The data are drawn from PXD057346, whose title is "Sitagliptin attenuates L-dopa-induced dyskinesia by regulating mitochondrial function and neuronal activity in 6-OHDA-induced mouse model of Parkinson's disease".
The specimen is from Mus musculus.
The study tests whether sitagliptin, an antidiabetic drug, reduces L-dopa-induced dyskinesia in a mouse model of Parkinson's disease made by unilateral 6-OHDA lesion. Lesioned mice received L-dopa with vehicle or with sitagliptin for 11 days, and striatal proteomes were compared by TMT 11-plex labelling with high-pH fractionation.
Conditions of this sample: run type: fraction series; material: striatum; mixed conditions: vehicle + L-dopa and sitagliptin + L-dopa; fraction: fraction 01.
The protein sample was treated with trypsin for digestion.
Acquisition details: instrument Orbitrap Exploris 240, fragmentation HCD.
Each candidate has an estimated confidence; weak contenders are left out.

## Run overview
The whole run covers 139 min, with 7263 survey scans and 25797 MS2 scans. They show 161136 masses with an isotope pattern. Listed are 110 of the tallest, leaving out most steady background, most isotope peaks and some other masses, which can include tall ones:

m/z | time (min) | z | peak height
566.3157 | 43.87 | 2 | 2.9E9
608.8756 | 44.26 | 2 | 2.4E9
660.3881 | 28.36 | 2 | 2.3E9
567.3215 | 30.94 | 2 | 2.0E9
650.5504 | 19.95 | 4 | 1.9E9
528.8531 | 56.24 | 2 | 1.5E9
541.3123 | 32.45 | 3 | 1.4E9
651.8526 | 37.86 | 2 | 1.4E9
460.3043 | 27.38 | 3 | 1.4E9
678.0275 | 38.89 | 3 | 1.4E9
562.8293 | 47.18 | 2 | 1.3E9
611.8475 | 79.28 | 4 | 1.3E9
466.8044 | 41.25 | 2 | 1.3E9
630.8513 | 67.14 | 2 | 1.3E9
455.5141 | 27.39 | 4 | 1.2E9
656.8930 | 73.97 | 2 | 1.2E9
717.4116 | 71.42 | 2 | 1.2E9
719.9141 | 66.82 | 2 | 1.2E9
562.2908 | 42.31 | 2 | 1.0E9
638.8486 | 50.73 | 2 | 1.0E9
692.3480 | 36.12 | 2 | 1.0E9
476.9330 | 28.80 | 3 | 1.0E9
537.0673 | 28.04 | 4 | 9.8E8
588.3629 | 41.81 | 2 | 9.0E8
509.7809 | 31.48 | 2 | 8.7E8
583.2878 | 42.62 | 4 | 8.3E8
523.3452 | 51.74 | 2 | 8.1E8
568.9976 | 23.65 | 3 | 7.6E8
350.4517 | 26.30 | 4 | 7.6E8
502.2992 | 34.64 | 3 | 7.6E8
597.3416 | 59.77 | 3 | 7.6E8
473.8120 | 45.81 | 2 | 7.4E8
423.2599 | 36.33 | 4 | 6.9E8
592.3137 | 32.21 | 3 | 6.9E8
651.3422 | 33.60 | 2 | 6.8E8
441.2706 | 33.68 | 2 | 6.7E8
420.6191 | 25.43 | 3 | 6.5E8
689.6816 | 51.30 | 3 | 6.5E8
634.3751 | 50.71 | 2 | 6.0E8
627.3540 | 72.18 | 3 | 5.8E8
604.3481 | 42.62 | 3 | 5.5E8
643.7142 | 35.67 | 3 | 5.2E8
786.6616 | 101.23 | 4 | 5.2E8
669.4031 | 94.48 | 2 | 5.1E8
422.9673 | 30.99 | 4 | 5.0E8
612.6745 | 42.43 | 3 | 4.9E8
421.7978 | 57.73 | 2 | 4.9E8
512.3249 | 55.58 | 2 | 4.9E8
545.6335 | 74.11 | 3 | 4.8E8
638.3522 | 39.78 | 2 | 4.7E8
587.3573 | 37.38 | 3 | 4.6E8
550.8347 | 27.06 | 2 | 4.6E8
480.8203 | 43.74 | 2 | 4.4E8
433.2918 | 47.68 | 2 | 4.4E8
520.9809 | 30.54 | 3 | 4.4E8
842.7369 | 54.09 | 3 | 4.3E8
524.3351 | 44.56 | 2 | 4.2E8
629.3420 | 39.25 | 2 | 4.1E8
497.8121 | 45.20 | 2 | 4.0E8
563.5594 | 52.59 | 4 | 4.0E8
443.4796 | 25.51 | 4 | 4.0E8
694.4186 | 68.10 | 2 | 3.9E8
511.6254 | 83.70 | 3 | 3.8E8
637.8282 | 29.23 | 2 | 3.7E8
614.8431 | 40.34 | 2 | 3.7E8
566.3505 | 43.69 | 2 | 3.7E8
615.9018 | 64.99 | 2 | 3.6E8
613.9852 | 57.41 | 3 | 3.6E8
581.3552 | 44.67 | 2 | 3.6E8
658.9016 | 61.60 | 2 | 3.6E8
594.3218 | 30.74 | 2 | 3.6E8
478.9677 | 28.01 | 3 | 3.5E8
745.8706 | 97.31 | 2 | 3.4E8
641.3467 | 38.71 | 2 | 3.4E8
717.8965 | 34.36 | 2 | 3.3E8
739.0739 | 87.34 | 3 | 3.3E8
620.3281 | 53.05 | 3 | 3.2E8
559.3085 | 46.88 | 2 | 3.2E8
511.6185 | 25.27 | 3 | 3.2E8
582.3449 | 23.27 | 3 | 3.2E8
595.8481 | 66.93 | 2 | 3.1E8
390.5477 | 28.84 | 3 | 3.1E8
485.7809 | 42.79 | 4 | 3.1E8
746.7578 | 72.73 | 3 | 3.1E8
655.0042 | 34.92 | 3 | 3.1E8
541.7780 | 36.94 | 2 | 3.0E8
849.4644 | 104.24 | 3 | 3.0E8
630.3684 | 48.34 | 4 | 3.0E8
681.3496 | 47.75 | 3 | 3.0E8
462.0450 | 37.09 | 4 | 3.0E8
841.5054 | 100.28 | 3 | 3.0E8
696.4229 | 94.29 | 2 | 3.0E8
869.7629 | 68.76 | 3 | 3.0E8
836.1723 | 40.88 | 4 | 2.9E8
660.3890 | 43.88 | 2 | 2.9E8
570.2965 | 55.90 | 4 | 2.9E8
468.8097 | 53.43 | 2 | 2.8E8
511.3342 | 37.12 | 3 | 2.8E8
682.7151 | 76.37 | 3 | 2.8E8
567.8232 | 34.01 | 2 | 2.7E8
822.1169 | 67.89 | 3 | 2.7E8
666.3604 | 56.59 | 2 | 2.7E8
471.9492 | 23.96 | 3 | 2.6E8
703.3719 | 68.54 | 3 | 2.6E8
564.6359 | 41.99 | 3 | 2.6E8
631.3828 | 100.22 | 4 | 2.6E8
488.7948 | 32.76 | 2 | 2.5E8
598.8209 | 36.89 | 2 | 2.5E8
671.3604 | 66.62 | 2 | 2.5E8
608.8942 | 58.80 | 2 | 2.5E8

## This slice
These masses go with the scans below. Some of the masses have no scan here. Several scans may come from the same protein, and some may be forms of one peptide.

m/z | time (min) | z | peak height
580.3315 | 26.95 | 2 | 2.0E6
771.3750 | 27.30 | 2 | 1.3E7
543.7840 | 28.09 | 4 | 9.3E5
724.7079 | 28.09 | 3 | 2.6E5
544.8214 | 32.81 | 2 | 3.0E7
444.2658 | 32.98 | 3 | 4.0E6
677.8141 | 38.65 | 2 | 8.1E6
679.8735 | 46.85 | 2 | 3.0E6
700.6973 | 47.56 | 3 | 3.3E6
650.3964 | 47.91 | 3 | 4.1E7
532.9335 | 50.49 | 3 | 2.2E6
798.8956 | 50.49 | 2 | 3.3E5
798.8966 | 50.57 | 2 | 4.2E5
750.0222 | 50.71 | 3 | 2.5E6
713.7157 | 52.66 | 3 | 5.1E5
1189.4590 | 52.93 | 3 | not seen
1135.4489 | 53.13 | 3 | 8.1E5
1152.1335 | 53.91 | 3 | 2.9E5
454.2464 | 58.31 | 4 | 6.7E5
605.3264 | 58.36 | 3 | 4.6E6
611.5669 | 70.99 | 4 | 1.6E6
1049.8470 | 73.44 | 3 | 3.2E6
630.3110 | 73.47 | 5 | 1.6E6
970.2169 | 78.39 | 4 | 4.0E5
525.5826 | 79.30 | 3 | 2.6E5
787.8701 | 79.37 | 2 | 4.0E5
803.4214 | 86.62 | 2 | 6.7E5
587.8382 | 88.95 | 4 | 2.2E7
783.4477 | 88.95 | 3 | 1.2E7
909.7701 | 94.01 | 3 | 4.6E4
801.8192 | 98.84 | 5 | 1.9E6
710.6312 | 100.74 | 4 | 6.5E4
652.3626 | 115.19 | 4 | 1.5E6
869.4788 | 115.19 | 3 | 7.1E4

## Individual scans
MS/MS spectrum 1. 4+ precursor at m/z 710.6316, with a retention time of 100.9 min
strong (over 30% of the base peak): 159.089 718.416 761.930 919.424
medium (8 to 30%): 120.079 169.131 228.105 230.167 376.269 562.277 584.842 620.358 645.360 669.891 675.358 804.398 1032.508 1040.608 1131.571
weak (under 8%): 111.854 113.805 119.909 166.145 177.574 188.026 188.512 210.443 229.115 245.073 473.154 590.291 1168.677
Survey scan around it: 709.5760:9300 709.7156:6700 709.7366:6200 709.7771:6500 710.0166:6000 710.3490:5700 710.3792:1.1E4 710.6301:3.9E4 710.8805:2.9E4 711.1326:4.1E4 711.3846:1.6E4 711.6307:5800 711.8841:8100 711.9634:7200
Rank 1: (+229.16)-ATC(+57.02)LEDLVWSPVAQFC(+57.02)K(+229.16)K(+229.16) [0.99]
Protein: Complement decay-accelerating factor, GPI-anchored (Cd55, Q61475)
Assignments:
  120.079 immonium F
  159.089 immonium W
  229.115 internal-DL
  230.167 cleaved tag
  245.073 internal-ED
  376.269 y(1)
  562.277 b(3)
  584.842 y(5)(2+)
  620.358 y(6)(2+)
  669.891 y(7)(2+)
  675.358 b(4)
  718.416 y(8)(2+)
  761.930 y(9)(2+)
  804.398 b(5)
  919.424 b(6)
  1032.508 b(7)
  1040.608 y(4)
  1131.571 b(8)
  1168.677 y(5)

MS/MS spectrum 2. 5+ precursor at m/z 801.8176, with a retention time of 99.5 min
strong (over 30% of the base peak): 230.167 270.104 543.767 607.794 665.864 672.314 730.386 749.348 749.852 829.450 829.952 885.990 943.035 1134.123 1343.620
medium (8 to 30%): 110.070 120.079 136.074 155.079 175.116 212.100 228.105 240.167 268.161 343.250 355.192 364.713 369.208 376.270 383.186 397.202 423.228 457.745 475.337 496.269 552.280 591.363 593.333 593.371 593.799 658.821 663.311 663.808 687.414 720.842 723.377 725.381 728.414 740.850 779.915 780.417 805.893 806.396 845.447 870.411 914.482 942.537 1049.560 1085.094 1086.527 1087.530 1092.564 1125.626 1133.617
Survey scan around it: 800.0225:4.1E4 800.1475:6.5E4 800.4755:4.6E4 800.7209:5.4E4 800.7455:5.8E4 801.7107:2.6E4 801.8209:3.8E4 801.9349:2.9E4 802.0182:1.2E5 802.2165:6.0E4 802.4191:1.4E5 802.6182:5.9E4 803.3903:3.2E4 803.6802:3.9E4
Rank 1: (+229.16)-ITFHGEGDQEPGLEPGDIIIVLDQK(+229.16)DHAVFTR [0.99]
Protein: DnaJ homolog subfamily A member 1 (Dnaja1, P63037)
Assignments:
  110.070 immonium H
  120.079 immonium F
  155.079 internal-PG
  175.116 y(1)
  230.167 cleaved tag
  268.161 internal-PGL
  270.104 internal-PGD
  343.250 b(1)
  364.713 b(4)(2+)
  383.186 internal-PGDI
  397.202 internal-EPGL
  423.228 y(3)
  457.745 b(6)(2+)
  496.269 internal-PGDII
  543.767 b(8)(2+)
  591.363 b(3)
  593.333 y(5)
  607.794 b(9)(2+)
  663.311 b(10)-H2O(2+)
  663.808 b(10)-NH3(2+)
  665.864 y(9)(2+)
  672.314 b(10)(2+)
  720.842 b(11)(2+)
  723.377 y(10)(2+)
  728.414 b(4)
  730.386 y(6)
  749.348 b(12)(2+)
  749.852 b(12)(2+) isotope
  779.915 y(11)(2+)
  780.417 y(11)(2+) isotope
  805.893 b(13)(2+)
  806.396 b(13)(2+) isotope
  829.450 y(12)(2+)
  829.952 y(12)(2+) isotope
  870.411 b(14)(2+)
  885.990 y(13)(2+)
  914.482 b(6)
  942.537 y(14)(2+)
  943.035 y(14)(2+) isotope
  1085.094 y(17)(2+)
  1086.527 b(8)
  1087.530 b(8) isotope
  1092.564 b(26)(3+)
  1133.617 y(18)(2+)
  1134.123 y(18)(2+) isotope
  1343.620 b(10)

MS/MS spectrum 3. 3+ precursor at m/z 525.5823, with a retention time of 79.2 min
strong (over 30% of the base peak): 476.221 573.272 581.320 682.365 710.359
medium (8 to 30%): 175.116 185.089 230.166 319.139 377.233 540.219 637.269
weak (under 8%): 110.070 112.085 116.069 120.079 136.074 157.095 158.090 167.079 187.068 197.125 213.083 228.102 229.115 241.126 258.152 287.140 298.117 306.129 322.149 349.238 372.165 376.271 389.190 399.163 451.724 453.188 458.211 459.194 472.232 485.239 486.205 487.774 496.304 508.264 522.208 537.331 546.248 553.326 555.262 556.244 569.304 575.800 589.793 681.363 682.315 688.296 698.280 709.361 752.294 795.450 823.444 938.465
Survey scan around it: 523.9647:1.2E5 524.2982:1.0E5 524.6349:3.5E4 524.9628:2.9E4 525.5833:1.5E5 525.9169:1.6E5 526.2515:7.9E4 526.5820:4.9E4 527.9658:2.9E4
Rank 1: (+229.16)-FFGEIDPSMM(+15.99)R [0.95]
Protein: Voltage-dependent calcium channel subunit alpha-2/delta-1 (Cacna2d1, O08532)
Assignments:
  112.085 immonium R-NH3
  120.079 immonium F
  157.095 internal-PS-CO
  158.090 y(1)-NH3
  167.079 internal-PS-H2O
  175.116 y(1)
  185.089 internal-PS
  187.068 internal-GE
  213.083 internal-DP
  229.115 internal-ID
  230.166 cleaved tag
  258.152 y(2)-CH4SO
  287.140 y(5)-CH4SO(2+)
  319.139 y(5)(2+)
  322.149 y(2)
  349.238 a(1)
  377.233 b(1)
  389.190 y(3)-CH4SO
  453.188 y(3)
  476.221 y(4)-CH4SO
  496.304 a(2)
  522.208 y(4)-H2O
  540.219 y(4)
  553.326 a(3)
  573.272 y(5)-CH4SO
  581.320 b(3)
  637.269 y(5)
  682.365 a(4)
  688.296 y(6)-CH4SO
  710.359 b(4)
  752.294 y(6)
  795.450 a(5)
  823.444 b(5)
  938.465 b(6)

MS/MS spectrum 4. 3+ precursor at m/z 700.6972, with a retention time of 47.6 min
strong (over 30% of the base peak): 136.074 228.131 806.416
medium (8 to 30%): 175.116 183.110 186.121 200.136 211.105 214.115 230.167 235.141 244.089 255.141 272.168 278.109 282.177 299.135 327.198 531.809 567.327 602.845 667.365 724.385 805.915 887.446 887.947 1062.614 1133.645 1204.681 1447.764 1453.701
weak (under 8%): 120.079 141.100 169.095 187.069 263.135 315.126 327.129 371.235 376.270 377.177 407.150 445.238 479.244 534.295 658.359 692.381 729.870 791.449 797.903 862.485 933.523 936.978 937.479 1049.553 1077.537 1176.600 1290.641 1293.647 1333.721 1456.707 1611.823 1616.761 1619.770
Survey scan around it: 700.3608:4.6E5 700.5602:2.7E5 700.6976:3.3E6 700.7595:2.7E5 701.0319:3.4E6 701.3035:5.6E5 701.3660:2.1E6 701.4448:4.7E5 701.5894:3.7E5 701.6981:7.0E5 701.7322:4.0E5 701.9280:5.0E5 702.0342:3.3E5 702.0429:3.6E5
Rank 1: INVYYNEAAGNK(+229.16)YVPR [0.99]
Protein: Tubulin beta-2A chain (Tubb2a, Q7TMM9)
Assignments:
  136.074 immonium Y
  175.116 y(1)
  186.121 y(3)(2+)
  200.136 a(2)
  211.105 b(2)-NH3
  214.115 internal-NV
  228.131 b(2)
  230.167 cleaved tag
  235.141 internal-VY-CO
  244.089 internal-NE
  255.141 y(2)-NH3
  263.135 internal-VY
  272.168 y(2)
  278.109 internal-YN
  299.135 internal-YY-CO
  315.126 internal-NEA
  327.129 internal-YY
  327.198 b(3)
  371.235 y(3)
  377.177 internal-NVY
  407.150 internal-YNE
  531.809 y(7)(2+)
  534.295 y(4)
  567.327 y(8)(2+)
  602.845 y(9)(2+)
  658.359 y(10)-H2O(2+)
  667.365 y(10)(2+)
  692.381 internal-GNK(+229.16)Y
  724.385 y(11)(2+)
  805.915 y(12)(2+)
  806.416 y(12)(2+) isotope
  887.446 y(13)(2+)
  887.947 y(13)(2+) isotope
  936.978 y(14)(2+)
  937.479 y(14)(2+) isotope
  1062.614 y(7)
  1133.645 y(8)
  1204.681 y(9)
  1333.721 y(10)
  1447.764 y(11)

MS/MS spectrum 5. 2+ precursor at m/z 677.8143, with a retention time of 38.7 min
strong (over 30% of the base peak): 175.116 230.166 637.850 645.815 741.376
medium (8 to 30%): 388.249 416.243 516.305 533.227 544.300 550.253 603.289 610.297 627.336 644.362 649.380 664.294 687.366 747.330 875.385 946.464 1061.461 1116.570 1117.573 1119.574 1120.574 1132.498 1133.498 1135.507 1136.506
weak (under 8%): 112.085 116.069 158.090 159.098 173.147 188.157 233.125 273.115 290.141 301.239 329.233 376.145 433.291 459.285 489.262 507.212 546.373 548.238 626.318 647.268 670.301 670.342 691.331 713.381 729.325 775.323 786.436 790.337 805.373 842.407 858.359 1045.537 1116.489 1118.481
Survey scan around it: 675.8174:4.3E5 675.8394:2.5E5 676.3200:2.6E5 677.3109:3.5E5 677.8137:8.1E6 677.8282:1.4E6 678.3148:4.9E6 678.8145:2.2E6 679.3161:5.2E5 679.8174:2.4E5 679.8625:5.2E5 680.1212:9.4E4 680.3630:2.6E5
Rank 1: (+229.16)-WQM(+15.99)NPYDR [0.99]
Protein: ATP-dependent RNA helicase DDX1 (Ddx1, Q91VR5)
Assignments:
  112.085 immonium R-NH3
  158.090 y(1)-NH3
  175.116 y(1)
  230.166 cleaved tag
  273.115 y(2)-NH3
  290.141 y(2)
  376.145 internal-PYD
  388.249 a(1)
  416.243 b(1)
  516.305 a(2)
  533.227 y(4)-NH3
  544.300 b(2)
  550.253 y(4)
  627.336 b(3)-CH4SO
  645.815 precursor-CH4SO(2+)
  647.268 y(5)-NH3
  664.294 y(5)
  691.331 b(3)
  741.376 b(4)-CH4SO
  747.330 y(6)-CH4SO
  805.373 b(4)
  875.385 y(7)-CH4SO

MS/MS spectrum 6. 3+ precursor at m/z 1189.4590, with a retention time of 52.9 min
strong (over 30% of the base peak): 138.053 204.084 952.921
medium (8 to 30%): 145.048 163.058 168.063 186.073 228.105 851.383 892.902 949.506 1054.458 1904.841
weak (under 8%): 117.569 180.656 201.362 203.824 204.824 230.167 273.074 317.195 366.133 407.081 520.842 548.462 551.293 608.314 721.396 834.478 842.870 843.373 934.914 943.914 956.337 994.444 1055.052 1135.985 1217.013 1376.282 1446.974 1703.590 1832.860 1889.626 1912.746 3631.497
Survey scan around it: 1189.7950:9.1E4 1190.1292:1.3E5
Rank 1: (+229.16)-SFSGLLDC(+57.02)GNC(+57.02)SR with an N-glycan of about 1865 Da, composition not settled [0.90]
Protein: Voltage-dependent calcium channel subunit alpha-2/delta-1 (Cacna2d1, O08532)
Assignments:
  138.053 HexNAc fragment
  168.063 HexNAc-2H2O
  186.073 HexNAc-H2O
  204.084 HexNAc
  230.167 cleaved tag
  366.133 HexHexNAc
  551.293 b(3)
  608.314 b(4)
  721.396 b(5)
  834.478 b(6)
  851.383 Y0(2+)
  949.506 b(7)
  952.921 Y1(2+)
  1054.458 Y2(2+)
  1904.841 Y1

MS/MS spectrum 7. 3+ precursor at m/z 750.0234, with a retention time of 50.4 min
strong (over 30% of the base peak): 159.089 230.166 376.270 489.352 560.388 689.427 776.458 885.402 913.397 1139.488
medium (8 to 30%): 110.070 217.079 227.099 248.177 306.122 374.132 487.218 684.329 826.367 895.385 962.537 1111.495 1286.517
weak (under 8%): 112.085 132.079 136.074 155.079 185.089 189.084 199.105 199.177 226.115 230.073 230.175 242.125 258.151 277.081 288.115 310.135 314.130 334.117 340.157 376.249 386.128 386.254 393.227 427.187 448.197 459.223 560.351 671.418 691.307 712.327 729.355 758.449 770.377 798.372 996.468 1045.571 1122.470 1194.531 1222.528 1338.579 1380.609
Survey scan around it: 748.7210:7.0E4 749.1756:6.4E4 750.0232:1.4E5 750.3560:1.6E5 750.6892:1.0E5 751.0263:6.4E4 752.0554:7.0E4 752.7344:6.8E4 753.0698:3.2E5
Rank 1: DNTRPGANSPEM(+15.99)WSEAIK(+229.16) [0.99]
Protein: ATP-dependent RNA helicase DDX1 (Ddx1, Q91VR5)
Assignments:
  112.085 immonium R-NH3
  155.079 internal-PG
  159.089 immonium W
  185.089 internal-SP
  189.084 internal-SE-CO
  199.105 internal-PE-CO
  217.079 internal-SE
  226.115 internal-PGA
  227.099 internal-PE
  230.073 b(2)
  230.166 cleaved tag
  258.151 internal-TR
  277.081 internal-EM(+15.99)
  288.115 internal-SEA
  306.122 internal-M(+15.99)W-CO
  314.130 internal-SPE
  334.117 internal-M(+15.99)W
  340.157 internal-PGAN
  374.132 internal-PEM(+15.99)
  376.270 y(1)
  427.187 internal-PGANS
  448.197 b(9)-H2O(2+)
  459.223 a(4)
  487.218 b(4)
  489.352 y(2)
  560.388 y(3)
  671.418 y(4)-H2O
  684.329 a(7)
  689.427 y(4)
  712.327 b(7)
  758.449 y(5)-H2O
  776.458 y(5)
  798.372 a(8)
  826.367 b(8)
  885.402 a(9)
  895.385 b(9)-H2O
  913.397 b(9)
  962.537 y(6)
  1045.571 y(7)-CH4SO
  1111.495 a(11)
  1122.470 b(11)-NH3
  1139.488 b(11)
  1222.528 b(12)-CH4SO
  1286.517 b(12)

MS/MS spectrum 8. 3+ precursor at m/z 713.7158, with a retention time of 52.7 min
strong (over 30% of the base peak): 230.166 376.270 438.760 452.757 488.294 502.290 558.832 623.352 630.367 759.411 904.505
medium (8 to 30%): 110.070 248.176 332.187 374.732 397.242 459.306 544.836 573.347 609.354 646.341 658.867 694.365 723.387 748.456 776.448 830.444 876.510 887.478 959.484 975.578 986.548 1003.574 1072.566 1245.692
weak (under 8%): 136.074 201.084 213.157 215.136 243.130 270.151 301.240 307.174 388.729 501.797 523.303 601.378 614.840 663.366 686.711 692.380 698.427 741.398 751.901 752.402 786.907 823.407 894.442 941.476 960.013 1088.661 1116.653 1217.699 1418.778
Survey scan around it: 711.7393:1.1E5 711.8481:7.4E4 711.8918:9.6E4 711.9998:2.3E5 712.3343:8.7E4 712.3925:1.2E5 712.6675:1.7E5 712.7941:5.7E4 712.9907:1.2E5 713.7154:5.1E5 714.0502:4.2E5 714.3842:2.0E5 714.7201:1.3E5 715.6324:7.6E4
Rank 1: (+229.16)-RYNLQVLEAEGNM(+15.99)K(+229.16) [0.99]
Protein: FAD synthase (Flad1, Q8R123)
Assignments:
  136.074 immonium Y
  201.084 internal-EA
  213.157 internal-VL
  215.136 internal-LE-CO
  230.166 cleaved tag
  243.130 internal-LE
  332.187 b(3)(2+)
  376.270 y(1)
  388.729 b(4)(2+)
  452.757 b(5)(2+)
  459.306 y(2)-CH4SO
  502.290 b(6)(2+)
  523.303 y(2)
  558.832 b(7)(2+)
  573.347 y(3)-CH4SO
  614.840 b(8)-NH3(2+)
  623.352 b(8)(2+)
  630.367 y(4)-CH4SO
  646.341 b(3)-NH3
  658.867 b(9)(2+)
  663.366 b(3)
  692.380 precursor-CH4SO(3+)
  694.365 y(4)
  723.387 b(10)(2+)
  748.456 a(4)
  751.901 b(11)(2+)
  752.402 b(11)(2+) isotope
  759.411 y(5)-CH4SO
  776.448 b(4)
  786.907 y(12)-H2O(2+)
  823.407 y(5)
  830.444 y(6)-CH4SO
  876.510 a(5)
  887.478 b(5)-NH3
  894.442 y(6)
  904.505 b(5)
  959.484 y(7)-CH4SO
  975.578 a(6)
  986.548 b(6)-NH3
  1003.574 b(6)
  1072.566 y(8)-CH4SO
  1088.661 a(7)
  1116.653 b(7)
  1217.699 a(8)
  1245.692 b(8)

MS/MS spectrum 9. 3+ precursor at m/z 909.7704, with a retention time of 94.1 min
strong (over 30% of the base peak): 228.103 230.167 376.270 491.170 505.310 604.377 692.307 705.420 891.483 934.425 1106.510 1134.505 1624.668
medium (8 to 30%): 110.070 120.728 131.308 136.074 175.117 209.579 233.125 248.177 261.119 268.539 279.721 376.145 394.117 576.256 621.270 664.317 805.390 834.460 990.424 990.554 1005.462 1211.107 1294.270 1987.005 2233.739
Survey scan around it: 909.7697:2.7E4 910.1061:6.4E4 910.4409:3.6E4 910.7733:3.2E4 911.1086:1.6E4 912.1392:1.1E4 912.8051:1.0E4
Rank 1: RDFMAALEAEPYDDIVGETVEK(+229.16) [0.90]
Protein: Microtubule-associated protein 4 (Map4, P27546)
Assignments:
  136.074 immonium Y
  230.167 cleaved tag
  233.125 internal-PY-CO
  261.119 internal-PY
  376.145 internal-PYD
  376.270 y(1)
  394.117 internal-YDD
  491.170 internal-PYDD
  505.310 y(2)
  604.377 y(3)
  621.270 b(5)
  664.317 a(6)
  692.307 b(6)
  705.420 y(4)
  805.390 b(7)
  834.460 y(5)
  891.483 y(6)
  934.425 b(8)
  990.554 y(7)
  1005.462 b(9)
  1106.510 a(10)
  1134.505 b(10)
  1624.668 b(14)

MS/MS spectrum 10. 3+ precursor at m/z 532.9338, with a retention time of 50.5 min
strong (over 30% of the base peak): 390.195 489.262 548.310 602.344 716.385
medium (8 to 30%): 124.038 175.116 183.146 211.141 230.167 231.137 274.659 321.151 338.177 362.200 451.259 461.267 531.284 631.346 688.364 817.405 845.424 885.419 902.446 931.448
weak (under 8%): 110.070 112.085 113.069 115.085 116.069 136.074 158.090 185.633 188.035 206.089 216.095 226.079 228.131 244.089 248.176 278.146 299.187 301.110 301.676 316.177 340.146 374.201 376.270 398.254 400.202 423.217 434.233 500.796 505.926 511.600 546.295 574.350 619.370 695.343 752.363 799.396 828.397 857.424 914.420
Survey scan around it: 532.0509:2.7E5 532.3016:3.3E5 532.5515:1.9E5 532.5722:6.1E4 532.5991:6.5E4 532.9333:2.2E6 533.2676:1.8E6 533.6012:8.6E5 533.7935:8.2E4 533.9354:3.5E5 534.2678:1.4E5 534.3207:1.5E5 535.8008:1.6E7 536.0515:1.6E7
Rank 1: (+229.16)-C(+57.02)VLNEGM(+15.99)PIYR [0.99]
Protein: DnaJ homolog subfamily A member 1 (Dnaja1, P63037)
Assignments:
  112.085 immonium R-NH3
  136.074 immonium Y
  158.090 y(1)-NH3
  175.116 y(1)
  183.146 internal-PI-CO
  211.141 internal-PI
  216.095 internal-NE-CO
  226.079 internal-NE-H2O
  228.131 internal-LN
  230.167 cleaved tag
  244.089 internal-NE
  274.659 y(4)(2+)
  301.110 internal-NEG
  321.151 y(2)-NH3
  338.177 y(2)
  362.200 a(1)
  374.201 internal-PIY
  390.195 b(1)
  434.233 y(3)-NH3
  451.259 y(3)
  461.267 a(2)
  489.262 b(2)
  511.600 precursor-CH4SO(3+)
  531.284 y(4)-NH3
  548.310 y(4)
  574.350 a(3)
  602.344 b(3)
  631.346 y(5)-CH4SO
  688.364 y(6)-CH4SO
  695.343 y(5)
  716.385 b(4)
  752.363 y(6)
  817.405 y(7)-CH4SO
  828.397 b(5)-NH3
  845.424 b(5)
  885.419 b(6)-NH3
  902.446 b(6)
  931.448 y(8)-CH4SO

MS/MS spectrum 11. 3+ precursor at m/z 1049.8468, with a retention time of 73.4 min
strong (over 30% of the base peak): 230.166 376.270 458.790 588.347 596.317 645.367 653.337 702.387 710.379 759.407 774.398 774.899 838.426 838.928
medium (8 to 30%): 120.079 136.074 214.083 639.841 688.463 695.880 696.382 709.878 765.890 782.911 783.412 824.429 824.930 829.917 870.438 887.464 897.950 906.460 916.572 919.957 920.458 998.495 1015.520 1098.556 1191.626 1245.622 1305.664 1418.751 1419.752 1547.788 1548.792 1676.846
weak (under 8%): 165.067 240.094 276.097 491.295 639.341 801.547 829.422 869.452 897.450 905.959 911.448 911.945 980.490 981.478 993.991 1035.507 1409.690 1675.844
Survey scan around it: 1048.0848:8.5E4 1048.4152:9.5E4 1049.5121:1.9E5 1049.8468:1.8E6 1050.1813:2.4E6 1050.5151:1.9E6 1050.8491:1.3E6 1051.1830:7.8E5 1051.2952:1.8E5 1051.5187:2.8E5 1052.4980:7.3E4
Rank 1: (+229.16)-TK(+229.16)IDC(+57.02)DNLEQYFM(+15.99)QQGGGPDK(+229.16) [0.99]
Protein: ATP-dependent RNA helicase DDX1 (Ddx1, Q91VR5)
Assignments:
  120.079 immonium F
  136.074 immonium Y
  230.166 cleaved tag
  276.097 internal-M(+15.99)Q
  376.270 y(1)
  458.790 b(4)(2+)
  491.295 y(2)
  588.347 y(3)
  596.317 b(6)(2+)
  645.367 y(4)
  653.337 b(7)(2+)
  688.463 b(2)
  702.387 y(5)
  709.878 b(8)(2+)
  710.379 b(8)(2+) isotope
  759.407 y(6)
  765.890 b(9)-NH3(2+)
  774.398 b(9)(2+)
  774.899 b(9)(2+) isotope
  801.547 b(3)
  829.422 b(10)-H2O(2+)
  829.917 b(10)-NH3(2+)
  838.426 b(10)(2+)
  838.928 b(10)(2+) isotope
  869.452 y(7)-H2O
  870.438 y(7)-NH3
  887.464 y(7)
  911.448 b(11)-NH3(2+)
  911.945 b(11)-NH3(2+) isotope
  916.572 b(4)
  919.957 b(11)(2+)
  920.458 b(11)(2+) isotope
  998.495 y(8)-NH3
  1015.520 y(8)
  1098.556 y(9)-CH4SO
  1191.626 b(6)
  1245.622 y(10)-CH4SO
  1305.664 b(7)
  1418.751 b(8)
  1419.752 b(8) isotope
  1547.788 b(9)
  1548.792 b(9) isotope
  1675.844 b(10)
  1676.846 b(10) isotope

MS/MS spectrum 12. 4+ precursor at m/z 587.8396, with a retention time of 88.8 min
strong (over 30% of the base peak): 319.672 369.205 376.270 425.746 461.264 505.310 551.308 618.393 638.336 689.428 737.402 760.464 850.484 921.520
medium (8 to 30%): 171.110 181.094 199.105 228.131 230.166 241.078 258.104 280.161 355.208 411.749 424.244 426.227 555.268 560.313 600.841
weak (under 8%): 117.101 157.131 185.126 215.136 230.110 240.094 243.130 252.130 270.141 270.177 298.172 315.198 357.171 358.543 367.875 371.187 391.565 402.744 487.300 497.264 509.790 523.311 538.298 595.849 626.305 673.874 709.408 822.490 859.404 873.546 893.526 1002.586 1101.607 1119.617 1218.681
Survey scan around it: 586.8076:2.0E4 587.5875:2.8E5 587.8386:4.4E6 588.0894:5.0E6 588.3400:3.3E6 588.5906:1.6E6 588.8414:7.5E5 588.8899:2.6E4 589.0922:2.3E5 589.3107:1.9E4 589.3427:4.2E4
Rank 1: (+229.16)-GHVDVLAPTVQELAALEK(+229.16) [0.99]
Protein: ATP-dependent RNA helicase DDX1 (Ddx1, Q91VR5)
Assignments:
  157.131 internal-LA-CO
  171.110 internal-PT-CO
  181.094 internal-PT-H2O
  185.126 internal-LA
  199.105 internal-PT
  215.136 internal-EL-CO
  228.131 internal-VQ
  230.110 internal-QE-CO
  230.166 cleaved tag
  240.094 internal-QE-H2O
  243.130 internal-EL
  252.130 internal-APT-H2O
  258.104 internal-QE
  270.141 internal-APT
  280.161 internal-PTV-H2O
  298.172 internal-PTV
  319.672 b(4)(2+)
  357.171 internal-VQE
  369.205 b(5)(2+)
  371.187 internal-QEL
  376.270 y(1)
  424.244 b(2)
  425.746 b(6)(2+)
  426.227 internal-PTVQ
  461.264 b(7)(2+)
  487.300 y(2)-H2O
  505.310 y(2)
  509.790 b(8)(2+)
  523.311 b(3)
  551.308 b(9)-H2O(2+)
  555.268 internal-PTVQE
  560.313 b(9)(2+)
  600.841 b(10)-H2O(2+)
  618.393 y(3)
  638.336 b(4)
  673.874 b(11)(2+)
  689.428 y(4)
  709.408 a(5)
  737.402 b(5)
  760.464 y(5)
  822.490 a(6)
  850.484 b(6)
  873.546 y(6)
  893.526 a(7)
  921.520 b(7)
  1002.586 y(7)
  1101.607 b(9)-H2O
  1119.617 b(9)
  1218.681 b(10)

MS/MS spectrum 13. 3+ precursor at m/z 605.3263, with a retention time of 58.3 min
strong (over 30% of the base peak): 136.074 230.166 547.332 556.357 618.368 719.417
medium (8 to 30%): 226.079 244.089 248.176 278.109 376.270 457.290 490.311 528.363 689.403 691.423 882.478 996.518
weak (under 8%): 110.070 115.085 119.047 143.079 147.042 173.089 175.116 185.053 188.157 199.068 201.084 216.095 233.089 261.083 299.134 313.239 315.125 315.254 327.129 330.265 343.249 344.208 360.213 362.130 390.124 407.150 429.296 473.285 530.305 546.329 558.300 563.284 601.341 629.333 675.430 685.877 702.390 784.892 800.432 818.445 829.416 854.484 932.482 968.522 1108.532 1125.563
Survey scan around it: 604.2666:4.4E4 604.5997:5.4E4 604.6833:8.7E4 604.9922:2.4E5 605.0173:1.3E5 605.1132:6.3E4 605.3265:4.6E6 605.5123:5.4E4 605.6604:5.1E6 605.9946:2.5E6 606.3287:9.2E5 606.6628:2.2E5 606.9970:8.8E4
Rank 1: (+229.16)-INVYYNEAAGNK(+229.16) [0.99]
Protein: Tubulin beta-2A chain (Tubb2a, Q7TMM9)
Assignments:
  115.085 internal-AA-CO
  136.074 immonium Y
  143.079 internal-AA
  173.089 internal-EA-CO
  201.084 internal-EA
  216.095 internal-NE-CO
  226.079 internal-NE-H2O
  230.166 cleaved tag
  244.089 internal-NE
  278.109 internal-YN
  299.134 internal-YY-CO
  315.125 internal-NEA
  315.254 a(1)
  327.129 internal-YY
  343.249 b(1)
  376.270 y(1)
  407.150 internal-YNE
  429.296 a(2)
  457.290 b(2)
  473.285 y(2)-NH3
  490.311 y(2)
  528.363 a(3)
  530.305 y(3)-NH3
  547.332 y(3)
  556.357 b(3)
  601.341 y(4)-NH3
  618.368 y(4)
  689.403 y(5)
  691.423 a(4)
  702.390 b(4)-NH3
  719.417 b(4)
  800.432 y(6)-H2O
  818.445 y(6)
  854.484 a(5)
  882.478 b(5)
  932.482 y(7)
  968.522 a(6)
  996.518 b(6)
  1108.532 b(7)-NH3
  1125.563 b(7)

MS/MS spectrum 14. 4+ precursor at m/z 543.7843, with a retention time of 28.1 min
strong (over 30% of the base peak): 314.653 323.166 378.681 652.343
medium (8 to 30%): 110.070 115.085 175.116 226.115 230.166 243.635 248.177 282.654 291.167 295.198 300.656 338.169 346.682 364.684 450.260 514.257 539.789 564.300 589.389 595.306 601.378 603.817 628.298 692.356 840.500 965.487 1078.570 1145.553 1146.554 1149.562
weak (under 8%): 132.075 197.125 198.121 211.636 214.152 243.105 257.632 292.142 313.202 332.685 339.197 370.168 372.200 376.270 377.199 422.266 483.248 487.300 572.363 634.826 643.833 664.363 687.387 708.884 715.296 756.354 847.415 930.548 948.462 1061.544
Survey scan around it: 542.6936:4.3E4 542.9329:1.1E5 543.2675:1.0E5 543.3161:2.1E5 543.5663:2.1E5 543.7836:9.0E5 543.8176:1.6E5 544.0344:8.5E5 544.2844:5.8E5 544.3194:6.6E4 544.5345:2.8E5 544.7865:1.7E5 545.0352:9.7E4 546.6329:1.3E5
Rank 1: (+229.16)-M(+15.99)HNQIPQITC(+57.02)DGK(+229.16)R [0.99]
Protein: ATP-dependent RNA helicase DDX1 (Ddx1, Q91VR5)
Assignments:
  110.070 immonium H
  175.116 y(1)
  198.121 internal-PQ-CO
  226.115 internal-PQ
  230.166 cleaved tag
  243.105 internal-NQ
  257.632 b(2)(2+)
  295.198 y(3)(2+)
  314.653 b(3)(2+)
  339.197 internal-QIP
  370.168 b(4)-NH3(2+)
  377.199 b(1)
  378.681 b(4)(2+)
  450.260 b(2)-CH4SO
  483.248 y(6)(2+)
  514.257 b(2)
  539.789 y(7)(2+)
  564.300 b(3)-CH4SO
  572.363 y(3)-NH3
  589.389 y(3)
  595.306 y(8)-NH3(2+)
  603.817 y(8)(2+)
  628.298 b(3)
  643.833 y(9)-NH3(2+)
  652.343 y(9)(2+)
  687.387 y(4)-NH3
  692.356 b(4)-CH4SO
  708.884 y(10)(2+)
  715.296 internal-PQITC(+57.02)D
  756.354 b(4)
  847.415 y(5)-NH3
  948.462 y(6)-NH3
  965.487 y(6)
  1061.544 y(7)-NH3
  1078.570 y(7)

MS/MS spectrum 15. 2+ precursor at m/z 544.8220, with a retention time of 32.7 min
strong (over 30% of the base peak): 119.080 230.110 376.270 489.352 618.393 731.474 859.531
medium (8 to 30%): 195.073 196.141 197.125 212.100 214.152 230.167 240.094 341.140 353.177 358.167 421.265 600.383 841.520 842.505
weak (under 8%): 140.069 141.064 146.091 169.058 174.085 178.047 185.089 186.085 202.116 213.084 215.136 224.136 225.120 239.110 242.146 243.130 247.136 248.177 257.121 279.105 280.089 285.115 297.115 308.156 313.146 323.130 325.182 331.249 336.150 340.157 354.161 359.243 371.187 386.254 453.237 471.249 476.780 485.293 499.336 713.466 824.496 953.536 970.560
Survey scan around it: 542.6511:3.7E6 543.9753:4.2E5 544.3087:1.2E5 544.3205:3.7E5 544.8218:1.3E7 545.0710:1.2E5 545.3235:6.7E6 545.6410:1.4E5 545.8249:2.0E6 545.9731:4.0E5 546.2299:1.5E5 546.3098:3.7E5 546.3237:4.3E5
Rank 1: TQQLELK(+229.16) [0.50]; or TQQLEIK(+229.16) [0.50]
The sequence fits with Ile and with Leu.
Protein: MAP7 domain-containing protein 2 (Map7d2, A2AG50) (or a close relative)
Assignments (first sequence):
  202.116 a(2)
  212.100 b(2)-H2O
  213.084 b(2)-NH3
  214.152 internal-QL-CO
  215.136 internal-LE-CO
  225.120 internal-LE-H2O
  230.110 b(2)
  230.167 cleaved tag
  242.146 internal-QL
  243.130 internal-LE
  257.121 internal-QQ
  340.157 b(3)-H2O
  341.140 b(3)-NH3
  353.177 internal-QLE-H2O
  358.167 b(3)
  359.243 y(1)-NH3
  371.187 internal-QLE
  376.270 y(1)
  421.265 y(5)-H2O(2+)
  453.237 b(4)-H2O
  471.249 b(4)
  485.293 y(6)-H2O(2+)
  489.352 y(2)
  600.383 y(3)-H2O
  618.393 y(3)
  713.466 y(4)-H2O
  731.474 y(4)
  841.520 y(5)-H2O
  842.505 y(5)-NH3
  859.531 y(5)
  970.560 y(6)-NH3

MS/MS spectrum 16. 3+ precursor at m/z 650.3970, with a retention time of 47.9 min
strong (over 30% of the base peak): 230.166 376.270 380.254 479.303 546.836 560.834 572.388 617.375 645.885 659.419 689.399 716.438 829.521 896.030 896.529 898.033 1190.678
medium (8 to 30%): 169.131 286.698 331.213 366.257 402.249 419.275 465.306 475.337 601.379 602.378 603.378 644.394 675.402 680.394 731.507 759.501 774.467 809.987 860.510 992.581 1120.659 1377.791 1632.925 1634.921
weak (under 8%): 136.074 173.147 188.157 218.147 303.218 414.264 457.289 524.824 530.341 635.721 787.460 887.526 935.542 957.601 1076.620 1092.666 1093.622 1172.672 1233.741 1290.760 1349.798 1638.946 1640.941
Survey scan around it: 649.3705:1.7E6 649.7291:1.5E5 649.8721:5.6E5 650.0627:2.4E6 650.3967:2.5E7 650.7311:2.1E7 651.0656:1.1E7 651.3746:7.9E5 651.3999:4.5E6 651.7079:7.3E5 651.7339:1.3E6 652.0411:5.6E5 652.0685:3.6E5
Rank 1: (+229.16)-TAK(+229.16)PTYLGSPVK(+229.16) [0.99]
Protein: MAP7 domain-containing protein 2 (Map7d2, A2AG50)
Assignments:
  136.074 immonium Y
  230.166 cleaved tag
  286.698 y(3)(2+)
  303.218 a(1)
  331.213 b(1)
  376.270 y(1)
  380.254 b(3)(2+)
  402.249 b(2)
  475.337 y(2)
  479.303 b(5)(2+)
  560.834 b(6)(2+)
  572.388 y(3)
  617.375 b(7)(2+)
  644.394 precursor-H2O(3+)
  645.885 b(8)(2+)
  659.419 y(4)
  680.394 b(9)-H2O(2+)
  689.399 b(9)(2+)
  716.438 y(5)
  731.507 a(3)
  759.501 b(3)
  774.467 y(10)(2+)
  787.460 b(11)(2+)
  809.987 y(11)(2+)
  829.521 y(6)
  957.601 b(5)
  992.581 y(7)
  1092.666 a(6)
  1093.622 y(8)
  1120.659 b(6)
  1172.672 y(9)-H2O
  1190.678 y(9)
  1233.741 b(7)
  1290.760 b(8)
  1349.798 a(9)
  1377.791 b(9)

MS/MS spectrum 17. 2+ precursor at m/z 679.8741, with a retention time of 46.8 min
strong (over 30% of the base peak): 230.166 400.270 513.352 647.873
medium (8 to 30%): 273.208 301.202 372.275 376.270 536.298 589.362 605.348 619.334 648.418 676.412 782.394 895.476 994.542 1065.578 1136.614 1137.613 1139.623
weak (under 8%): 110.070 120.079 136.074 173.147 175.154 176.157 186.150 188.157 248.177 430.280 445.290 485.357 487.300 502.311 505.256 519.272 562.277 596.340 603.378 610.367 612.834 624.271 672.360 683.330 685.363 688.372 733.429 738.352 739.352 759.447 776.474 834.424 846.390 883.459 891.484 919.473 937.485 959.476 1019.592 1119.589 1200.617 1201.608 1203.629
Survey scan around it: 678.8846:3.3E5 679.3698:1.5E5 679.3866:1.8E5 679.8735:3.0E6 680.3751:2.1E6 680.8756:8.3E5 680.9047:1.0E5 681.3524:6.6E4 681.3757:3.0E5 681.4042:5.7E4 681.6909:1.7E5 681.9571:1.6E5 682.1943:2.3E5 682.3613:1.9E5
Rank 1: (+229.16)-AVLYM(+15.99)C(+57.02)K(+229.16) [0.99]
Protein: Prostaglandin-H2 D-isomerase (Ptgds, O09114)
Assignments:
  136.074 immonium Y
  230.166 cleaved tag
  273.208 a(1)
  301.202 b(1)
  372.275 a(2)
  376.270 y(1)
  400.270 b(2)
  485.357 a(3)
  513.352 b(3)
  519.272 y(2)-NH3
  536.298 y(2)
  619.334 y(3)-CH4SO
  647.873 precursor-CH4SO(2+)
  648.418 a(4)
  676.412 b(4)
  683.330 y(3)
  759.447 b(5)-CH4SO
  782.394 y(4)-CH4SO
  846.390 y(4)
  895.476 y(5)-CH4SO
  919.473 b(6)-CH4SO
  959.476 y(5)
  994.542 y(6)-CH4SO

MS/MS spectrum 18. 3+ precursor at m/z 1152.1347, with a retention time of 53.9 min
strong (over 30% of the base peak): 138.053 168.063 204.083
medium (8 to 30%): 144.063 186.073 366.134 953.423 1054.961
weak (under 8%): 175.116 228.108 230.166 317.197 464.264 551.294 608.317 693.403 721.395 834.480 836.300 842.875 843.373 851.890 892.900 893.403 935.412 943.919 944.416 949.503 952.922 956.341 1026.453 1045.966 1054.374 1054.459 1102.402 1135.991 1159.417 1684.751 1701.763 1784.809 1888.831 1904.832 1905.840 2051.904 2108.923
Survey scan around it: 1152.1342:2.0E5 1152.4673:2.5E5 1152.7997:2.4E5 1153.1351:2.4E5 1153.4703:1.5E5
Rank 1: (+229.16)-SFSGLLDC(+57.02)GNC(+57.02)SR with an N-glycan of about 1753 Da, composition not settled [0.90]
Protein: Voltage-dependent calcium channel subunit alpha-2/delta-1 (Cacna2d1, O08532)
Assignments:
  138.053 HexNAc fragment
  144.063 HexNAc fragment
  168.063 HexNAc-2H2O
  175.116 y(1)
  186.073 HexNAc-H2O
  204.083 HexNAc
  230.166 cleaved tag
  317.197 b(1)
  366.134 HexHexNAc
  464.264 b(2)
  551.294 b(3)
  608.317 b(4)
  693.403 a(5)
  721.395 b(5)
  834.480 b(6)
  949.503 b(7)
  952.922 Y1(2+)
  953.423 Y1(2+) isotope
  1054.459 Y2(2+)
  1054.961 Y2(2+) isotope
  1701.763 Y0
  1904.832 Y1
  1905.840 Y1 isotope

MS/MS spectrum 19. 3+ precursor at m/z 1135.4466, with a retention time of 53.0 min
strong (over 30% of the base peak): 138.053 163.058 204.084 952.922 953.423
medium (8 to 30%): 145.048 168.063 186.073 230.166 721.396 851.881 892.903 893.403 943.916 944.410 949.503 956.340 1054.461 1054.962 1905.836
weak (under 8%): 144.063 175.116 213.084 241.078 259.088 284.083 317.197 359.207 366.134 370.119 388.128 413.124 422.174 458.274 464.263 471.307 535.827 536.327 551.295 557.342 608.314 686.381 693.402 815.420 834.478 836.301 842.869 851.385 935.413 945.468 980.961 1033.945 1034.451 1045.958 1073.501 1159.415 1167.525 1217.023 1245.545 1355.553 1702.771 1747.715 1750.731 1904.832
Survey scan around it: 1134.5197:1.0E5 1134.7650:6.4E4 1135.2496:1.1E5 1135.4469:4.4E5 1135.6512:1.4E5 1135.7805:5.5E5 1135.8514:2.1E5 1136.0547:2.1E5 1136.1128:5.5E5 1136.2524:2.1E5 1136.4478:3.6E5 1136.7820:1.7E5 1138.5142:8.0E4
Rank 1: (+229.16)-SFSGLLDC(+57.02)GNC(+57.02)SR with an N-glycan of about 1703 Da, composition not settled [0.90]
Protein: Voltage-dependent calcium channel subunit alpha-2/delta-1 (Cacna2d1, O08532)
Assignments:
  138.053 HexNAc fragment
  144.063 HexNAc fragment
  168.063 HexNAc-2H2O
  175.116 y(1)
  186.073 HexNAc-H2O
  204.084 HexNAc
  230.166 cleaved tag
  317.197 b(1)
  366.134 HexHexNAc
  422.174 y(3)
  464.263 b(2)
  551.295 b(3)
  608.314 b(4)
  693.402 a(5)
  721.396 b(5)
  834.478 b(6)
  851.385 Y0(2+)
  949.503 b(7)
  952.922 Y1(2+)
  953.423 Y1(2+) isotope
  1054.461 Y2(2+)
  1054.962 Y2(2+) isotope
  1904.832 Y1
  1905.836 Y1 isotope

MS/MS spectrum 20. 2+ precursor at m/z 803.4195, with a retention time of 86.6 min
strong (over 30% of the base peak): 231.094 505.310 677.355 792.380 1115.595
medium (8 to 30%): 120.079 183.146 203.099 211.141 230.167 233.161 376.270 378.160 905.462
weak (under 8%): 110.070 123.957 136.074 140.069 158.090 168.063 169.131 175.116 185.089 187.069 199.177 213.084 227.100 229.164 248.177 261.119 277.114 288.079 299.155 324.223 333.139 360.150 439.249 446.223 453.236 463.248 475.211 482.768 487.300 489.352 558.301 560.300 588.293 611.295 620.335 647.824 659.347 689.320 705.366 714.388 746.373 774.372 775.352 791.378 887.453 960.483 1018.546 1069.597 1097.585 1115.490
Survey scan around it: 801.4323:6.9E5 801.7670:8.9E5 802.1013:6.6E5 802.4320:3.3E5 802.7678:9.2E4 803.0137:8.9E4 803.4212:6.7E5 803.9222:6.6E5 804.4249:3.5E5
Rank 1: TEFIPLLDGDEK(+229.16) [0.99]
Protein: Microtubule-associated protein 4 (Map4, P27546)
Assignments:
  120.079 immonium F
  183.146 internal-IP-CO
  203.099 a(2)
  211.141 internal-IP
  213.084 b(2)-H2O
  230.167 cleaved tag
  231.094 b(2)
  277.114 internal-EF
  288.079 internal-DGD
  324.223 internal-IPL
  360.150 b(3)-H2O
  376.270 y(1)
  378.160 b(3)
  439.249 internal-PLLD
  453.236 y(6)(2+)
  487.300 y(2)-H2O
  505.310 y(2)
  558.301 y(8)(2+)
  560.300 a(5)
  588.293 b(5)
  611.295 internal-PLLDGD
  620.335 y(3)
  659.347 y(4)-H2O
  677.355 y(4)
  774.372 y(5)-H2O
  775.352 y(5)-NH3
  792.380 y(5)
  887.453 y(6)-H2O
  905.462 y(6)
  1018.546 y(7)
  1097.585 y(8)-H2O
  1115.595 y(8)

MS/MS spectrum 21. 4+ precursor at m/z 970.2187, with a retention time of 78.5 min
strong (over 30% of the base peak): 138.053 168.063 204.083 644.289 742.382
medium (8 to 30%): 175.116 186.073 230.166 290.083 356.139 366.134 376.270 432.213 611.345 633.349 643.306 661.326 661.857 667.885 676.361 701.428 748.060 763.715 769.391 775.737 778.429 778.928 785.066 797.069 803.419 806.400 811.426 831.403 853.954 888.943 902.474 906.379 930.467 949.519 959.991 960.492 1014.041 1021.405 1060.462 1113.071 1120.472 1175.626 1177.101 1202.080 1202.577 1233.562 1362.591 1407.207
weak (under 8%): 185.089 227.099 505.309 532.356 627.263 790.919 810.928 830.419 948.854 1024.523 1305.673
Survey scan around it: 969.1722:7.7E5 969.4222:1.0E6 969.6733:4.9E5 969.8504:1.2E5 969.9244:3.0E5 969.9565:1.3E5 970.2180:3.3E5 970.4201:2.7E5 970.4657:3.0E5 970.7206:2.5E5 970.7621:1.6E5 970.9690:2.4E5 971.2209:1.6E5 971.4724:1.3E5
Rank 1: (+229.16)-LLPERK(+229.16)EVEETDEM(+15.99)DQVELVDFDPN(+0.98)QER [0.85]
Protein: DnaJ homolog subfamily A member 1 (Dnaja1, P63037)
Assignments:
  175.116 y(1)
  230.166 cleaved tag
  432.213 y(3)
  627.263 y(5)-NH3
  633.349 b(12)(3+)
  644.289 y(5)
  676.361 b(13)(3+)
  763.715 b(15)(3+)
  806.400 b(16)(3+)
  906.379 y(7)
  949.519 b(12)(2+)
  1014.041 b(13)(2+)
  1021.405 y(8)
  1120.472 y(9)
  1233.562 y(10)
  1362.591 y(11)

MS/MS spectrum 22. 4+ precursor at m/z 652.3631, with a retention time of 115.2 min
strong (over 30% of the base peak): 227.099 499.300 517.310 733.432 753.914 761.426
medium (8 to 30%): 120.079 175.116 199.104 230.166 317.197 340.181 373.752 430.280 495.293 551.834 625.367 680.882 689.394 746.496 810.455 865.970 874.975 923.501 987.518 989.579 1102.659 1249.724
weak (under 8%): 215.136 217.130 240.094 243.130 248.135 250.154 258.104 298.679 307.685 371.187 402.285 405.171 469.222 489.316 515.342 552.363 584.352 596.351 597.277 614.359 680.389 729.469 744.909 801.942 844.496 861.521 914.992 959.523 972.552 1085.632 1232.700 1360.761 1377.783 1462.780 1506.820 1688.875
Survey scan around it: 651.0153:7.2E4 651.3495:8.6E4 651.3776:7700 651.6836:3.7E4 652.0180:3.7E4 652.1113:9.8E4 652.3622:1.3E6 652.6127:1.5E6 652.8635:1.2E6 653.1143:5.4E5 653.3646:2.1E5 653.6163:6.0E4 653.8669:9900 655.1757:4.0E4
Rank 1: (+229.16)-SISPFPELEQFLQDTIK(+229.16)R [0.99]
Protein: FAD synthase (Flad1, Q8R123)
Assignments:
  120.079 immonium F
  175.116 y(1)
  199.104 internal-PE-CO
  215.136 internal-TI
  227.099 internal-PE
  230.166 cleaved tag
  240.094 internal-EQ-H2O
  243.130 internal-EL
  258.104 internal-EQ
  317.197 b(1)
  340.181 internal-PEL
  371.187 internal-LEQ
  373.752 y(4)(2+)
  402.285 a(2)
  405.171 internal-EQF
  430.280 b(2)
  469.222 internal-PELE
  489.316 a(3)
  495.293 y(6)(2+)
  499.300 b(3)-H2O
  515.342 y(2)-NH3
  517.310 b(3)
  551.834 y(7)(2+)
  596.351 b(4)-H2O
  597.277 internal-PELEQ
  614.359 b(4)
  625.367 y(8)(2+)
  680.389 y(9)-H2O(2+)
  680.882 y(9)-NH3(2+)
  689.394 y(9)(2+)
  729.469 y(4)-NH3
  733.432 a(5)
  744.909 y(10)-H2O(2+)
  746.496 y(4)
  753.914 y(10)(2+)
  761.426 b(5)
  801.942 y(11)-NH3(2+)
  810.455 y(11)(2+)
  844.496 y(5)-NH3
  861.521 y(5)
  865.970 y(12)-H2O(2+)
  874.975 y(12)(2+)
  914.992 y(13)-NH3(2+)
  923.501 y(13)(2+)
  959.523 a(7)
  972.552 y(6)-NH3
  987.518 b(7)
  989.579 y(6)
  1085.632 y(7)-NH3
  1102.659 y(7)
  1232.700 y(8)-NH3
  1249.724 y(8)
  1360.761 y(9)-NH3
  1377.783 y(9)
  1506.820 y(10)

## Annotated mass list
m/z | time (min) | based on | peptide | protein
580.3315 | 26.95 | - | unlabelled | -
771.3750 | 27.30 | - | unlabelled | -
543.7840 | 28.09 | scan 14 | (+229.16)-M(+15.99)HNQIPQITC(+57.02)DGK(+229.16)R | Ddx1
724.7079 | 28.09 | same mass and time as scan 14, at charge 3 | (+229.16)-M(+15.99)HNQIPQITC(+57.02)DGK(+229.16)R | Ddx1
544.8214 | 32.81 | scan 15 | TQQLELK(+229.16) (I or L uncertain) | Map7d2 (or a close relative)
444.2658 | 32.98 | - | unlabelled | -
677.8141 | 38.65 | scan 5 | (+229.16)-WQM(+15.99)NPYDR | Ddx1
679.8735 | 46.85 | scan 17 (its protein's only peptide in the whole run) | (+229.16)-AVLYM(+15.99)C(+57.02)K(+229.16) | Ptgds (rests on one peptide)
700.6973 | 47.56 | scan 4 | INVYYNEAAGNK(+229.16)YVPR | Tubb2a
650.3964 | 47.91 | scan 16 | (+229.16)-TAK(+229.16)PTYLGSPVK(+229.16) | Map7d2
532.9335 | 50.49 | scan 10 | (+229.16)-C(+57.02)VLNEGM(+15.99)PIYR | Dnaja1
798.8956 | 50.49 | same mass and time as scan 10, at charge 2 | (+229.16)-C(+57.02)VLNEGM(+15.99)PIYR | Dnaja1
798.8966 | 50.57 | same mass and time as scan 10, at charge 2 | (+229.16)-C(+57.02)VLNEGM(+15.99)PIYR | Dnaja1
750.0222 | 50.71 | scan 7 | DNTRPGANSPEM(+15.99)WSEAIK(+229.16) | Ddx1
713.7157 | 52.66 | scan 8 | (+229.16)-RYNLQVLEAEGNM(+15.99)K(+229.16) | Flad1
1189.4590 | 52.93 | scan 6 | (+229.16)-SFSGLLDC(+57.02)GNC(+57.02)SR with an N-glycan of about 1865 Da, composition not settled | Cacna2d1
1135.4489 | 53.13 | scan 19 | (+229.16)-SFSGLLDC(+57.02)GNC(+57.02)SR, glycosylated (about 1703 Da of glycan, composition uncertain) | Cacna2d1
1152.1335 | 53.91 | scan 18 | (+229.16)-SFSGLLDC(+57.02)GNC(+57.02)SR with an N-glycan of about 1753 Da, composition not settled | Cacna2d1
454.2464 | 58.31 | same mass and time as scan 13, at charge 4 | (+229.16)-INVYYNEAAGNK(+229.16) | Tubb2a
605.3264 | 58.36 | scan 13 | (+229.16)-INVYYNEAAGNK(+229.16) | Tubb2a
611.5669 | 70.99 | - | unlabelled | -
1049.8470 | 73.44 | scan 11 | (+229.16)-TK(+229.16)IDC(+57.02)DNLEQYFM(+15.99)QQGGGPDK(+229.16) | Ddx1
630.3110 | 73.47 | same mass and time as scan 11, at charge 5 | (+229.16)-TK(+229.16)IDC(+57.02)DNLEQYFM(+15.99)QQGGGPDK(+229.16) | Ddx1
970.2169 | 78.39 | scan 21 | (+229.16)-LLPERK(+229.16)EVEETDEM(+15.99)DQVELVDFDPN(+0.98)QER | Dnaja1
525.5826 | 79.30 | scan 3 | (+229.16)-FFGEIDPSMM(+15.99)R | Cacna2d1
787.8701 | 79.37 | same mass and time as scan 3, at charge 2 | (+229.16)-FFGEIDPSMM(+15.99)R | Cacna2d1
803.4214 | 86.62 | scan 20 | TEFIPLLDGDEK(+229.16) | Map4
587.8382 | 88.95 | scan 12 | (+229.16)-GHVDVLAPTVQELAALEK(+229.16) | Ddx1
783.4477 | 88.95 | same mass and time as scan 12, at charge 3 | (+229.16)-GHVDVLAPTVQELAALEK(+229.16) | Ddx1
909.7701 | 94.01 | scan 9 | RDFMAALEAEPYDDIVGETVEK(+229.16) | Map4
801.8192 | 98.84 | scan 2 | (+229.16)-ITFHGEGDQEPGLEPGDIIIVLDQK(+229.16)DHAVFTR | Dnaja1
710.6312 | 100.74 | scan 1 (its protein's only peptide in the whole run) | (+229.16)-ATC(+57.02)LEDLVWSPVAQFC(+57.02)K(+229.16)K(+229.16) | Cd55 (rests on one peptide)
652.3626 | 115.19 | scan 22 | (+229.16)-SISPFPELEQFLQDTIK(+229.16)R | Flad1
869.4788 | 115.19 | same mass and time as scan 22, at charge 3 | (+229.16)-SISPFPELEQFLQDTIK(+229.16)R | Flad1

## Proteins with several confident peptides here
- Scans 2, 10 and 21: 3 peptides of DnaJ homolog subfamily A member 1 (Dnaja1, P63037). These scans cover residues 222-253, 302-312 and 345-372 of its 397 residues.
- Scans 3, 6, 18 and 19: 2 peptides of Voltage-dependent calcium channel subunit alpha-2/delta-1 (Cacna2d1, O08532). These scans cover residues 874-884 and 989-1001 of its 1103 residues.
- Scans 4 and 13: 2 peptides of Tubulin beta-2A chain (Tubb2a, Q7TMM9). These scans cover residues 47-62 of its 445 residues.
- Scans 5, 7, 11, 12 and 14: 5 peptides of ATP-dependent RNA helicase DDX1 (Ddx1, Q91VR5). These scans cover residues 91-98, 387-400, 473-490, 515-535 and 703-720 of its 740 residues.
- Scans 8 and 22: 2 peptides of FAD synthase (Flad1, Q8R123). These scans cover residues 343-373 of its 492 residues.
- Scans 9 and 20: 2 peptides of Microtubule-associated protein 4 (Map4, P27546). These scans cover residues 23-56 of its 1125 residues.
- Scans 15 and 16: 2 peptides of MAP7 domain-containing protein 2 (Map7d2, A2AG50). These scans cover residues 160-166 and 349-360 of its 781 residues. 1 of the peptides could also come from a close relative.